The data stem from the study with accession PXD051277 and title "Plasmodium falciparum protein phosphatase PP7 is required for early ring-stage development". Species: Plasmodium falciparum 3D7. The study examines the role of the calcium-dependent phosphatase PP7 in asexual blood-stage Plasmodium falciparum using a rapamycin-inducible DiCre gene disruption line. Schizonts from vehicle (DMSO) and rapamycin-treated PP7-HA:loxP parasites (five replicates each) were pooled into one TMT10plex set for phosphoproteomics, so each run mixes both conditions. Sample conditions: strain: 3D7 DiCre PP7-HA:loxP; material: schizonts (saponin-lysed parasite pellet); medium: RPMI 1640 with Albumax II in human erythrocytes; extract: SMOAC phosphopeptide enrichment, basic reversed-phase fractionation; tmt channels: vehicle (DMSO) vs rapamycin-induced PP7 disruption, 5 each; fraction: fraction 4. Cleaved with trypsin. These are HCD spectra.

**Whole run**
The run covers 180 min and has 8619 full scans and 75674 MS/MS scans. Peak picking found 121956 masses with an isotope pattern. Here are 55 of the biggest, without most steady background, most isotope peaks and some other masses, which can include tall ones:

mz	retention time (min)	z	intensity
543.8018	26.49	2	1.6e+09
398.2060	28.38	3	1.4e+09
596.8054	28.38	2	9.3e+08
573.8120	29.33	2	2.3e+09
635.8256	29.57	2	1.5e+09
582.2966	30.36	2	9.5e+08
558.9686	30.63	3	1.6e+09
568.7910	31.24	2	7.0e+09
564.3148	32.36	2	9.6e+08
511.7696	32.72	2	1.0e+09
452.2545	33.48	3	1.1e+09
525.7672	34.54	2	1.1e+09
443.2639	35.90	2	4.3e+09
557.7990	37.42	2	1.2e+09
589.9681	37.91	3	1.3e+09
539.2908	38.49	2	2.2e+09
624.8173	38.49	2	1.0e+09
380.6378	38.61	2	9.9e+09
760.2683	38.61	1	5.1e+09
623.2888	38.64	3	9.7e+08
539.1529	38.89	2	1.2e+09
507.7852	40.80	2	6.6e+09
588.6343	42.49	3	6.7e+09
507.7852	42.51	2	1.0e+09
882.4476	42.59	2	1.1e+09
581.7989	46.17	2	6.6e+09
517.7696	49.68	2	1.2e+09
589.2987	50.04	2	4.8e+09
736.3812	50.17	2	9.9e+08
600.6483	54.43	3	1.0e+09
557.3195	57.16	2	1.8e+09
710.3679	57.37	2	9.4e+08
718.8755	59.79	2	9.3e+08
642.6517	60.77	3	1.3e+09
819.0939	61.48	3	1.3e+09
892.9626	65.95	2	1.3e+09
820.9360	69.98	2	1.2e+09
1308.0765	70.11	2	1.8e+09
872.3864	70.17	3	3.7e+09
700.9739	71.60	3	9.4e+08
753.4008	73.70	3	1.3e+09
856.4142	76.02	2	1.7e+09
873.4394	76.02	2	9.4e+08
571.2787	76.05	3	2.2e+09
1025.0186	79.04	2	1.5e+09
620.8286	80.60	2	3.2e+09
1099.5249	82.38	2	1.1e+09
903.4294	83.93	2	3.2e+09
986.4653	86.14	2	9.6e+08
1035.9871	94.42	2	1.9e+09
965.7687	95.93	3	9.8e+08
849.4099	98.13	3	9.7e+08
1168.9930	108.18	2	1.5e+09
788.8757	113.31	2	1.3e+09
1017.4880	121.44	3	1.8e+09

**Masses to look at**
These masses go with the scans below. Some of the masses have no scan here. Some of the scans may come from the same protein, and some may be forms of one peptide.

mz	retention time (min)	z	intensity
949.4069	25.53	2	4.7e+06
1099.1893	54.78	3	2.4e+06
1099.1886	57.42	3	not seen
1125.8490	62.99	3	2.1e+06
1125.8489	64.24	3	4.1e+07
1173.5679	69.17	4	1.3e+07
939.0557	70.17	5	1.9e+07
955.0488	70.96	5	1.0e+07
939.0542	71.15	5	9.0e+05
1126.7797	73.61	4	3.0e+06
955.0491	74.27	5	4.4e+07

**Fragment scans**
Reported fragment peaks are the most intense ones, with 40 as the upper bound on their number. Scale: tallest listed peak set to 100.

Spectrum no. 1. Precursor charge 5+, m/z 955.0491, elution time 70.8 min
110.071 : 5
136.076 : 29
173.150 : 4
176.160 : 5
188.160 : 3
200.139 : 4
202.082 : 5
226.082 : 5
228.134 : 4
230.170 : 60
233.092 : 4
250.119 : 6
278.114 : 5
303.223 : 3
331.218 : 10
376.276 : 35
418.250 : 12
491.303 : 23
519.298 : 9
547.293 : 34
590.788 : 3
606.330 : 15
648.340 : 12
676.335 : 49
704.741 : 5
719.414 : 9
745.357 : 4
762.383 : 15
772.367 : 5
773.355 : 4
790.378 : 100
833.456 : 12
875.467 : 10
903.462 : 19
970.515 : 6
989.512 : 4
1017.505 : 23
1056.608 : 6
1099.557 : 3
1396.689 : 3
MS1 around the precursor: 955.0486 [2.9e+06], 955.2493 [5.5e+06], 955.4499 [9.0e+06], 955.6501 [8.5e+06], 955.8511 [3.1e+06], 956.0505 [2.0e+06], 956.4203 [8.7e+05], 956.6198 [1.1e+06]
Putative IDs:
- (tmt)-TSEENINYNSNNS(ph)NENSVQDK(tmt)K(tmt)S(ph)VEEHNIDDK(tmt) [20%]
- (tmt)-TSEENINYNS(ph)NNSNENSVQDK(tmt)K(tmt)S(ph)VEEHNIDDK(tmt) [20%]
- (tmt)-TSEENINYNSNNSNENS(ph)VQDK(tmt)K(tmt)S(ph)VEEHNIDDK(tmt) [20%]
- (tmt)-TSEENINYNS(ph)NNS(ph)NENSVQDK(tmt)K(tmt)SVEEHNIDDK(tmt) [10%]
Peak annotations, assuming the first: 376.276 -> y1, 491.303 -> y2, 606.330 -> y3, 719.414 -> y4, 833.456 -> y5, 970.515 -> y6, 1099.557 -> y7, 331.218 -> b1, 418.250 -> b2, 547.293 -> b3, 676.335 -> b4, 790.378 -> b5, 903.462 -> b6, 1017.505 -> b7, 1396.689 -> y10-98, 772.367 -> b5-18, 773.355 -> b5-17, 303.223 -> a1, 519.298 -> a3, 648.340 -> a4, 762.383 -> a5, 875.467 -> a6, 989.512 -> a7, 200.139 -> internal NI-28, 202.082 -> internal NS, 228.134 -> internal NI, 250.119 -> internal NY-28, 278.114 -> internal NY, 110.071 -> immonium H, 136.076 -> immonium Y, 230.170 -> intact tag

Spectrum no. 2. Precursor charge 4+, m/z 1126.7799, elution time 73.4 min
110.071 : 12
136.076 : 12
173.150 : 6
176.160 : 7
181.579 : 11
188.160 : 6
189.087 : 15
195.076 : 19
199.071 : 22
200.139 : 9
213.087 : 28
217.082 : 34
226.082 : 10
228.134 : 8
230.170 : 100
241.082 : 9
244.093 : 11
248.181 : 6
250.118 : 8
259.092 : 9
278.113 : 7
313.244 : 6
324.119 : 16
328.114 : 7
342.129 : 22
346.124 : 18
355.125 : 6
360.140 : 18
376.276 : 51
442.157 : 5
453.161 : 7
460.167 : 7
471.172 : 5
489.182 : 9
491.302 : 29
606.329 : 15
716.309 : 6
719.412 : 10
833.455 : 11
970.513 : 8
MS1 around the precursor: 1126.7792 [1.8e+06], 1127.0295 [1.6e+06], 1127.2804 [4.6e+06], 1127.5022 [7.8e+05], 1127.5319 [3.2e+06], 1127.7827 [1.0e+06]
Putative IDs:
- (ac)-TSEENINYNSNNSNENS(ph)VQDK(tmt)K(tmt)SVEEHNIDDK(tmt) [20%]
- (ac)-TSEENINYNS(ph)NNSNENSVQDK(tmt)K(tmt)SVEEHNIDDK(tmt) [20%]
- (ac)-TSEENINYNSNNS(ph)NENSVQDK(tmt)K(tmt)SVEEHNIDDK(tmt) [20%]
- (ac)-TSEENINYNSNNSNENSVQDK(tmt)K(tmt)S(ph)VEEHNIDDK(tmt) [20%]
Peak annotations, assuming the first: 376.276 -> y1, 491.302 -> y2, 606.329 -> y3, 719.412 -> y4, 833.455 -> y5, 970.513 -> y6, 360.140 -> b3, 489.182 -> b4, 716.309 -> b6, 213.087 -> b2-18, 342.129 -> b3-18, 471.172 -> b4-18, 328.114 -> internal SEE-18, 346.124 -> internal SEE, 460.167 -> internal SEEN, 110.071 -> immonium H, 136.076 -> immonium Y, 230.170 -> intact tag

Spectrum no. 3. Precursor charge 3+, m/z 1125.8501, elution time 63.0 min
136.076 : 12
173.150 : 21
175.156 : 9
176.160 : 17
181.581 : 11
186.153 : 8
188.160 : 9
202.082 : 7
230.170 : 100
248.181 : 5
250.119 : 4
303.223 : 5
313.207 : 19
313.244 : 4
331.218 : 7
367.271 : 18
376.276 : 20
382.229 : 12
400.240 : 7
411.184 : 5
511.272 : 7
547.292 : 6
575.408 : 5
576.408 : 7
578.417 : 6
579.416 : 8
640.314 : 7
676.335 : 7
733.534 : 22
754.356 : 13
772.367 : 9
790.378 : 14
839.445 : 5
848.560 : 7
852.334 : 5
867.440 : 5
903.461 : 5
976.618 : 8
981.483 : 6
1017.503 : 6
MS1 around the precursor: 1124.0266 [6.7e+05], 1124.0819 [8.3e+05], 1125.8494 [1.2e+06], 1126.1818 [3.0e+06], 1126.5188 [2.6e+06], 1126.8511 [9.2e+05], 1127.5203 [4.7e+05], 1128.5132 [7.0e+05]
Putative IDs:
- (tmt)-TSEENINYNS(ph)NNS(ph)NENSVQDK(tmt)K(tmt) [20%]
- (tmt)-TSEENINYNS(ph)NNSNENS(ph)VQDK(tmt)K(tmt) [15%]
- (tmt)-TSEENINYNSNNS(ph)NENS(ph)VQDK(tmt)K(tmt) [15%]
- (tmt)-TSEENINY(ph)NS(ph)NNSNENSVQDK(tmt)K(tmt) [10%]
Peak annotations, assuming the first: 376.276 -> y1, 733.534 -> y2, 367.271 -> y2^2+, 848.560 -> y3, 976.618 -> y4, 331.218 -> b1, 547.292 -> b3, 676.335 -> b4, 790.378 -> b5, 903.461 -> b6, 1017.503 -> b7, 400.240 -> b2-18, 772.367 -> b5-18, 303.223 -> a1, 136.076 -> immonium Y, 230.170 -> intact tag

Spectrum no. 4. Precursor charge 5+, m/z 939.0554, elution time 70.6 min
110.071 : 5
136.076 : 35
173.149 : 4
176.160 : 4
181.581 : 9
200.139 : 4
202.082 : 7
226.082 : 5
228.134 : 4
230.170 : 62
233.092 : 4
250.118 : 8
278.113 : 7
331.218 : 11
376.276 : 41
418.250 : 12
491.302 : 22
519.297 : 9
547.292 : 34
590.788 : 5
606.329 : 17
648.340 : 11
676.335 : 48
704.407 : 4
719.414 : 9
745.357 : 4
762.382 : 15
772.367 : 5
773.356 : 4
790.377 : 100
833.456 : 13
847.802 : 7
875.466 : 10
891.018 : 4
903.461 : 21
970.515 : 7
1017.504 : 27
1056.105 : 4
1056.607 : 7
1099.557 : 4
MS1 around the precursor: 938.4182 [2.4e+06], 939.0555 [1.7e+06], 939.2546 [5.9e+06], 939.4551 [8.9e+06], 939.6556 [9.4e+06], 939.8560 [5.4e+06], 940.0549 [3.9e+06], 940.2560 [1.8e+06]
Putative IDs:
- (tmt)-TSEENINYNSNNSNENSVQDK(tmt)K(tmt)S(ph)VEEHNIDDK(tmt) [60%]
- (tmt)-TSEENINYNSNNSNENS(ph)VQDK(tmt)K(tmt)SVEEHNIDDK(tmt) [10%]
- (tmt)-TSEENINYNSNNS(ph)NENSVQDK(tmt)K(tmt)SVEEHNIDDK(tmt) [10%]
- (tmt)-TSEENINYNS(ph)NNSNENSVQDK(tmt)K(tmt)SVEEHNIDDK(tmt) [10%]
Peak annotations, assuming the first: 376.276 -> y1, 491.302 -> y2, 606.329 -> y3, 719.414 -> y4, 833.456 -> y5, 970.515 -> y6, 1099.557 -> y7, 331.218 -> b1, 418.250 -> b2, 547.292 -> b3, 676.335 -> b4, 790.377 -> b5, 903.461 -> b6, 1017.504 -> b7, 1056.105 -> y12-98^2+, 772.367 -> b5-18, 773.356 -> b5-17, 519.297 -> a3, 648.340 -> a4, 762.382 -> a5, 875.466 -> a6, 200.139 -> internal NI-28, 202.082 -> internal NS, 228.134 -> internal NI, 250.118 -> internal NY-28, 278.113 -> internal NY, 110.071 -> immonium H, 136.076 -> immonium Y, 230.170 -> intact tag, 1056.607 -> y12-98^2+ isotope

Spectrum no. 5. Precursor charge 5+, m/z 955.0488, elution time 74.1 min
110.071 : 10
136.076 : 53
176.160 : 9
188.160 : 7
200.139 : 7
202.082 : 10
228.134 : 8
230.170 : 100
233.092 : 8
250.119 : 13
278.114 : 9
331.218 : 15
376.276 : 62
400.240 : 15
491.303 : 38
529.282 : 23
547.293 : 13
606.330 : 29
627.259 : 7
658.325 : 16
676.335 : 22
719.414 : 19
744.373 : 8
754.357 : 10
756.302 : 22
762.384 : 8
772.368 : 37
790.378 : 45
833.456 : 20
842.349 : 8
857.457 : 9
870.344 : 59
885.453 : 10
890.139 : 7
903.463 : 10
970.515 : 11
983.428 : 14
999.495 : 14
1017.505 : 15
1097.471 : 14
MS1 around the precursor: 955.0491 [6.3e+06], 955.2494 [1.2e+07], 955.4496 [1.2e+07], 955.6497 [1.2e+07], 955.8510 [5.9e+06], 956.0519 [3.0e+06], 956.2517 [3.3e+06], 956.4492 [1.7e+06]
Putative IDs:
- (tmt)-TS(ph)EENINYNSNNSNENSVQDK(tmt)K(tmt)S(ph)VEEHNIDDK(tmt) [20%]
- (tmt)-TS(ph)EENINYNSNNSNENS(ph)VQDK(tmt)K(tmt)SVEEHNIDDK(tmt) [20%]
- (tmt)-TS(ph)EENINYNSNNS(ph)NENSVQDK(tmt)K(tmt)SVEEHNIDDK(tmt) [20%]
- (tmt)-TS(ph)EENINYNS(ph)NNSNENSVQDK(tmt)K(tmt)SVEEHNIDDK(tmt) [20%]
Peak annotations, assuming the first: 376.276 -> y1, 491.303 -> y2, 606.330 -> y3, 719.414 -> y4, 833.456 -> y5, 970.515 -> y6, 331.218 -> b1, 627.259 -> b3, 756.302 -> b4, 870.344 -> b5, 983.428 -> b6, 1097.471 -> b7, 400.240 -> b2-98, 529.282 -> b3-98, 658.325 -> b4-98, 772.368 -> b5-98, 885.453 -> b6-98, 999.495 -> b7-98, 842.349 -> a5, 200.139 -> internal NI-28, 202.082 -> internal NS, 228.134 -> internal NI, 250.119 -> internal NY-28, 278.114 -> internal NY, 110.071 -> immonium H, 136.076 -> immonium Y, 230.170 -> intact tag

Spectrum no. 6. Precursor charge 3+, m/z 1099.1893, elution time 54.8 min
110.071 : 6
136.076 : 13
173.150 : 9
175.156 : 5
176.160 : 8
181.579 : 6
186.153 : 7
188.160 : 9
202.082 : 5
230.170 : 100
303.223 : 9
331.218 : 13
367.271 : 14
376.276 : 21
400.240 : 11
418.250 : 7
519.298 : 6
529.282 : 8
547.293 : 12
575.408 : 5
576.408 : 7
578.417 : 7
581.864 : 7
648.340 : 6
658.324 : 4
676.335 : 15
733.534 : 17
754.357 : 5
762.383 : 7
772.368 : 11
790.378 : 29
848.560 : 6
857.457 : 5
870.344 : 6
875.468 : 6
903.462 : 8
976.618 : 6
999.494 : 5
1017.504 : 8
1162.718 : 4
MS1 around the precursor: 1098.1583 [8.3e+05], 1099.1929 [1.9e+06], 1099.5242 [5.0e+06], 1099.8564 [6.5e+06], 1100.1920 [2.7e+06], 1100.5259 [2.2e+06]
Putative IDs:
- (tmt)-TSEENINYNS(ph)NNSNENSVQDK(tmt)K(tmt) [35%]
- (tmt)-TSEENINYNSNNS(ph)NENSVQDK(tmt)K(tmt) [30%]
- (tmt)-TSEENINY(ph)NSNNSNENSVQDK(tmt)K(tmt) [30%]
Peak annotations, assuming the first: 376.276 -> y1, 733.534 -> y2, 367.271 -> y2^2+, 848.560 -> y3, 976.618 -> y4, 1162.718 -> y6, 581.864 -> y6^2+, 331.218 -> b1, 418.250 -> b2, 547.293 -> b3, 676.335 -> b4, 790.378 -> b5, 903.462 -> b6, 1017.504 -> b7, 400.240 -> b2-18, 529.282 -> b3-18, 658.324 -> b4-18, 772.368 -> b5-18, 999.494 -> b7-18, 303.223 -> a1, 519.298 -> a3, 648.340 -> a4, 762.383 -> a5, 875.468 -> a6, 202.082 -> internal NS, 136.076 -> immonium Y, 230.170 -> intact tag

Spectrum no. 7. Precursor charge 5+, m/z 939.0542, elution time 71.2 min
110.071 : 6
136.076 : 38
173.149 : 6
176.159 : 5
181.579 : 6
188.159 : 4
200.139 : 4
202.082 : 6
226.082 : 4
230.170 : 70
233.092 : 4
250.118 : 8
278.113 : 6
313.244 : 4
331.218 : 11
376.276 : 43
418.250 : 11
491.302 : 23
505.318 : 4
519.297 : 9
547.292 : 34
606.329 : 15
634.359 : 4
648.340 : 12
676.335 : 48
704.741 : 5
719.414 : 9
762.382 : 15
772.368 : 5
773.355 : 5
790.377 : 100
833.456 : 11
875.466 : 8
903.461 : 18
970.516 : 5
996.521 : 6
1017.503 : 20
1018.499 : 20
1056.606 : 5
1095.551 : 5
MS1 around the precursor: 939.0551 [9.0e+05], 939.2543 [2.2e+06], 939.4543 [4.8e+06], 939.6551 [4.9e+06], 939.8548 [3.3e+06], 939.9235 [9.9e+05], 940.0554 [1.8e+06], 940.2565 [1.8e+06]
Putative IDs:
- (tmt)-TSEENINYNS(ph)NNSNENSVQDK(tmt)K(tmt)SVEEHNIDDK(tmt) [20%]
- (tmt)-TSEENINYNSNNSNENSVQDK(tmt)K(tmt)S(ph)VEEHNIDDK(tmt) [20%]
- (tmt)-TSEENINYNSNNSNENS(ph)VQDK(tmt)K(tmt)SVEEHNIDDK(tmt) [20%]
- (tmt)-TSEENINYNSNNS(ph)NENSVQDK(tmt)K(tmt)SVEEHNIDDK(tmt) [20%]
Peak annotations, assuming the first: 376.276 -> y1, 491.302 -> y2, 606.329 -> y3, 719.414 -> y4, 833.456 -> y5, 970.516 -> y6, 331.218 -> b1, 418.250 -> b2, 547.292 -> b3, 676.335 -> b4, 790.377 -> b5, 903.461 -> b6, 1017.503 -> b7, 1056.606 -> y12-17^2+, 772.368 -> b5-18, 773.355 -> b5-17, 519.297 -> a3, 648.340 -> a4, 762.382 -> a5, 875.466 -> a6, 202.082 -> internal NS, 250.118 -> internal NY-28, 278.113 -> internal NY, 110.071 -> immonium H, 136.076 -> immonium Y, 230.170 -> intact tag, 1018.499 -> b7 isotope

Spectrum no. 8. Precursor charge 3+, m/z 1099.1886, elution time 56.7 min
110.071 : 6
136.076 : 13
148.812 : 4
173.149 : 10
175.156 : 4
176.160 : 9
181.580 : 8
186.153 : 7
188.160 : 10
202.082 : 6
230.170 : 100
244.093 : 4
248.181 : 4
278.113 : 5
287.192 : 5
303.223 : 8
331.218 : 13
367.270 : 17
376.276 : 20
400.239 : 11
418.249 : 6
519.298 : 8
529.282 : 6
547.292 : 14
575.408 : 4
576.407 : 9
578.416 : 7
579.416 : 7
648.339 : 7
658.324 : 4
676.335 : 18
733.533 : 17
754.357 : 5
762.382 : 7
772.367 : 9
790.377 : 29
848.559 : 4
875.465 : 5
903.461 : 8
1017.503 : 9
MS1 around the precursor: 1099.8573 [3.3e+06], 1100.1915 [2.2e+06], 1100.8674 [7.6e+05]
Putative IDs:
- (tmt)-TSEENINYNSNNSNENS(ph)VQDK(tmt)K(tmt) [25%]
- (tmt)-TSEENINYNS(ph)NNSNENSVQDK(tmt)K(tmt) [20%]
- (tmt)-TSEENINYNSNNS(ph)NENSVQDK(tmt)K(tmt) [20%]
- (tmt)-TSEENINY(ph)NSNNSNENSVQDK(tmt)K(tmt) [20%]
Peak annotations, assuming the first: 376.276 -> y1, 733.533 -> y2, 367.270 -> y2^2+, 848.559 -> y3, 331.218 -> b1, 418.249 -> b2, 547.292 -> b3, 676.335 -> b4, 790.377 -> b5, 903.461 -> b6, 1017.503 -> b7, 400.239 -> b2-18, 529.282 -> b3-18, 658.324 -> b4-18, 772.367 -> b5-18, 303.223 -> a1, 519.298 -> a3, 648.339 -> a4, 762.382 -> a5, 875.465 -> a6, 202.082 -> internal NS, 244.093 -> internal EN, 278.113 -> internal NY, 136.076 -> immonium Y, 230.170 -> intact tag

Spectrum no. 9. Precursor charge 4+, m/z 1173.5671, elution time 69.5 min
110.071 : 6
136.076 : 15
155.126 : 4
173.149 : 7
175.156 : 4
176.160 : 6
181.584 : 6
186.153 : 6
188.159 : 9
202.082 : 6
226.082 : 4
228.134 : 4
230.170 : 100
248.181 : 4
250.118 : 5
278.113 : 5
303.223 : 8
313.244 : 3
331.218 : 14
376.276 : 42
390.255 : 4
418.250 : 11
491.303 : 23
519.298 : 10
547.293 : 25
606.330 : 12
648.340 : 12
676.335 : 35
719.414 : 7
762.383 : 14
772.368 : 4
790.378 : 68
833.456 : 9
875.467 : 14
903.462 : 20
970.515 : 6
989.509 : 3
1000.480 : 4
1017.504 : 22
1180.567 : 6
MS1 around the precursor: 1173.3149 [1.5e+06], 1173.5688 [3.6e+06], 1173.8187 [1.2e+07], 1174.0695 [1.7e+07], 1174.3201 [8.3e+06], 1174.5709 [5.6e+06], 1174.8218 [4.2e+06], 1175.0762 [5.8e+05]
Putative IDs:
- (tmt)-TSEENINYNS(ph)NNSNENSVQDK(tmt)K(tmt)SVEEHNIDDK(tmt) [25%]
- (tmt)-TSEENINYNSNNS(ph)NENSVQDK(tmt)K(tmt)SVEEHNIDDK(tmt) [20%]
- (tmt)-TSEENINYNSNNSNENSVQDK(tmt)K(tmt)S(ph)VEEHNIDDK(tmt) [20%]
- (tmt)-TSEENINYNSNNSNENS(ph)VQDK(tmt)K(tmt)SVEEHNIDDK(tmt) [20%]
Peak annotations, assuming the first: 376.276 -> y1, 491.303 -> y2, 606.330 -> y3, 719.414 -> y4, 833.456 -> y5, 970.515 -> y6, 331.218 -> b1, 418.250 -> b2, 547.293 -> b3, 676.335 -> b4, 790.378 -> b5, 903.462 -> b6, 1017.504 -> b7, 1180.567 -> b8, 772.368 -> b5-18, 1000.480 -> b7-17, 303.223 -> a1, 390.255 -> a2, 519.298 -> a3, 648.340 -> a4, 762.383 -> a5, 875.467 -> a6, 989.509 -> a7, 202.082 -> internal NS, 228.134 -> internal NI, 250.118 -> internal NY-28, 278.113 -> internal NY, 110.071 -> immonium H, 136.076 -> immonium Y, 230.170 -> intact tag

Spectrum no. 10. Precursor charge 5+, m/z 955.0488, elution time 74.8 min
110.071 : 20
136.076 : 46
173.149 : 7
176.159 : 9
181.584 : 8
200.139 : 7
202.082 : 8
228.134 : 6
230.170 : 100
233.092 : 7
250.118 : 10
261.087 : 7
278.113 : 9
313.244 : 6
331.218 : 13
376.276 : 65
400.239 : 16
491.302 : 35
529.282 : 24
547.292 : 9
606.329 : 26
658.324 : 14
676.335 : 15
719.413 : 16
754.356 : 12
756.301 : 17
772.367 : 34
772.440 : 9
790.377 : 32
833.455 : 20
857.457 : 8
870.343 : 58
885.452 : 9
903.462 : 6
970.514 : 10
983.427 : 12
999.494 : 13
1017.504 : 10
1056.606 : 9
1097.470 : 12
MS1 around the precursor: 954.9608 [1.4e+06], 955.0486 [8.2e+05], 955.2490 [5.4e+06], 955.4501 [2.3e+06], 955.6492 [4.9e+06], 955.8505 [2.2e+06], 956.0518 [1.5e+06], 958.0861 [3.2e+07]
Putative IDs:
- (tmt)-TS(ph)EENINYNSNNSNENSVQDK(tmt)K(tmt)S(ph)VEEHNIDDK(tmt) [20%]
- (tmt)-TS(ph)EENINYNSNNSNENS(ph)VQDK(tmt)K(tmt)SVEEHNIDDK(tmt) [20%]
- (tmt)-TS(ph)EENINYNSNNS(ph)NENSVQDK(tmt)K(tmt)SVEEHNIDDK(tmt) [20%]
- (tmt)-TS(ph)EENINYNS(ph)NNSNENSVQDK(tmt)K(tmt)SVEEHNIDDK(tmt) [20%]
Peak annotations, assuming the first: 376.276 -> y1, 491.302 -> y2, 606.329 -> y3, 719.413 -> y4, 833.455 -> y5, 970.514 -> y6, 331.218 -> b1, 756.301 -> b4, 870.343 -> b5, 983.427 -> b6, 1097.470 -> b7, 400.239 -> b2-98, 529.282 -> b3-98, 658.324 -> b4-98, 772.367 -> b5-98, 885.452 -> b6-98, 999.494 -> b7-98, 200.139 -> internal NI-28, 202.082 -> internal NS, 228.134 -> internal NI, 250.118 -> internal NY-28, 278.113 -> internal NY, 110.071 -> immonium H, 136.076 -> immonium Y, 230.170 -> intact tag

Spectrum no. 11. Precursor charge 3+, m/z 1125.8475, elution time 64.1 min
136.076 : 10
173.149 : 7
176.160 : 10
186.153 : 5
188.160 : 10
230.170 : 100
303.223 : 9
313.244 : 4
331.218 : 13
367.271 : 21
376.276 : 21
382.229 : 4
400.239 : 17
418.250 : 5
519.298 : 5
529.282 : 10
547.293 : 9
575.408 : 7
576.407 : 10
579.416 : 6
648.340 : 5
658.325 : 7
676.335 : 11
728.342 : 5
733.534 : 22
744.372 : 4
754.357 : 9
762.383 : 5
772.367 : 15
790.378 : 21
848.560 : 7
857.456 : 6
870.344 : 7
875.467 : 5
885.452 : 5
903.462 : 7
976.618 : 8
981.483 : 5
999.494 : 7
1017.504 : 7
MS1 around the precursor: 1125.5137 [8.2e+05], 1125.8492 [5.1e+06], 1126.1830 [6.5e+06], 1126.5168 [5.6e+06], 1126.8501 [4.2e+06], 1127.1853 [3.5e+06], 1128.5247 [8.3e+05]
Putative IDs:
- (tmt)-TSEENINYNS(ph)NNS(ph)NENSVQDK(tmt)K(tmt) [25%]
- (tmt)-TSEENINYNS(ph)NNSNENS(ph)VQDK(tmt)K(tmt) [20%]
- (tmt)-TSEENINYNSNNS(ph)NENS(ph)VQDK(tmt)K(tmt) [20%]
- (tmt)-TSEENINY(ph)NS(ph)NNSNENSVQDK(tmt)K(tmt) [10%]
Peak annotations, assuming the first: 376.276 -> y1, 733.534 -> y2, 367.271 -> y2^2+, 848.560 -> y3, 976.618 -> y4, 331.218 -> b1, 418.250 -> b2, 547.293 -> b3, 676.335 -> b4, 790.378 -> b5, 903.462 -> b6, 1017.504 -> b7, 400.239 -> b2-18, 529.282 -> b3-18, 658.325 -> b4-18, 772.367 -> b5-18, 885.452 -> b6-18, 999.494 -> b7-18, 303.223 -> a1, 519.298 -> a3, 648.340 -> a4, 762.383 -> a5, 875.467 -> a6, 136.076 -> immonium Y, 230.170 -> intact tag

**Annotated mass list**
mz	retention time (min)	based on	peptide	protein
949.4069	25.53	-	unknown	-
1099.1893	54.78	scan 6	(tmt)-TSEENINYNS(ph)NNSNENSVQDK(tmt)K(tmt) (site uncertain)	RNA-binding protein musashi, putative (Q8I2Y5)
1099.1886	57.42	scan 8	(tmt)-TSEENINYNSNNSNENS(ph)VQDK(tmt)K(tmt) (site uncertain)	RNA-binding protein musashi, putative (Q8I2Y5)
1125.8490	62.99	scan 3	(tmt)-TSEENINYNS(ph)NNS(ph)NENSVQDK(tmt)K(tmt) (only a guess)	RNA-binding protein musashi, putative (Q8I2Y5), if the peptide is right
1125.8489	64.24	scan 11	(tmt)-TSEENINYNS(ph)NNS(ph)NENSVQDK(tmt)K(tmt) (only a guess)	RNA-binding protein musashi, putative (Q8I2Y5), if the peptide is right
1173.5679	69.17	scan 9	(tmt)-TSEENINYNS(ph)NNSNENSVQDK(tmt)K(tmt)SVEEHNIDDK(tmt) (site uncertain)	RNA-binding protein musashi, putative (Q8I2Y5)
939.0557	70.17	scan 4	(tmt)-TSEENINYNSNNSNENSVQDK(tmt)K(tmt)S(ph)VEEHNIDDK(tmt) (site uncertain)	RNA-binding protein musashi, putative (Q8I2Y5)
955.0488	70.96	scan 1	(tmt)-TSEENINYNSNNS(ph)NENSVQDK(tmt)K(tmt)S(ph)VEEHNIDDK(tmt) (only a guess)	RNA-binding protein musashi, putative (Q8I2Y5), if the peptide is right
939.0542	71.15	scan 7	(tmt)-TSEENINYNS(ph)NNSNENSVQDK(tmt)K(tmt)SVEEHNIDDK(tmt) (only a guess)	RNA-binding protein musashi, putative (Q8I2Y5), if the peptide is right
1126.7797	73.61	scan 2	(ac)-TSEENINYNSNNSNENS(ph)VQDK(tmt)K(tmt)SVEEHNIDDK(tmt) (site uncertain)	RNA-binding protein musashi, putative (Q8I2Y5)
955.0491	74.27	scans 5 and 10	(tmt)-TS(ph)EENINYNSNNSNENSVQDK(tmt)K(tmt)S(ph)VEEHNIDDK(tmt) (only a guess)	RNA-binding protein musashi, putative (Q8I2Y5), if the peptide is right

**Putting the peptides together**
- Scans 2, 4, 6, 8 and 9: 2 peptides of RNA-binding protein musashi, putative (PF3D7_0916700, Q8I2Y5). These scans cover residues 2-33 of its 388 residues. Scans 1, 3, 5, 7, 10 and 11 may belong here too.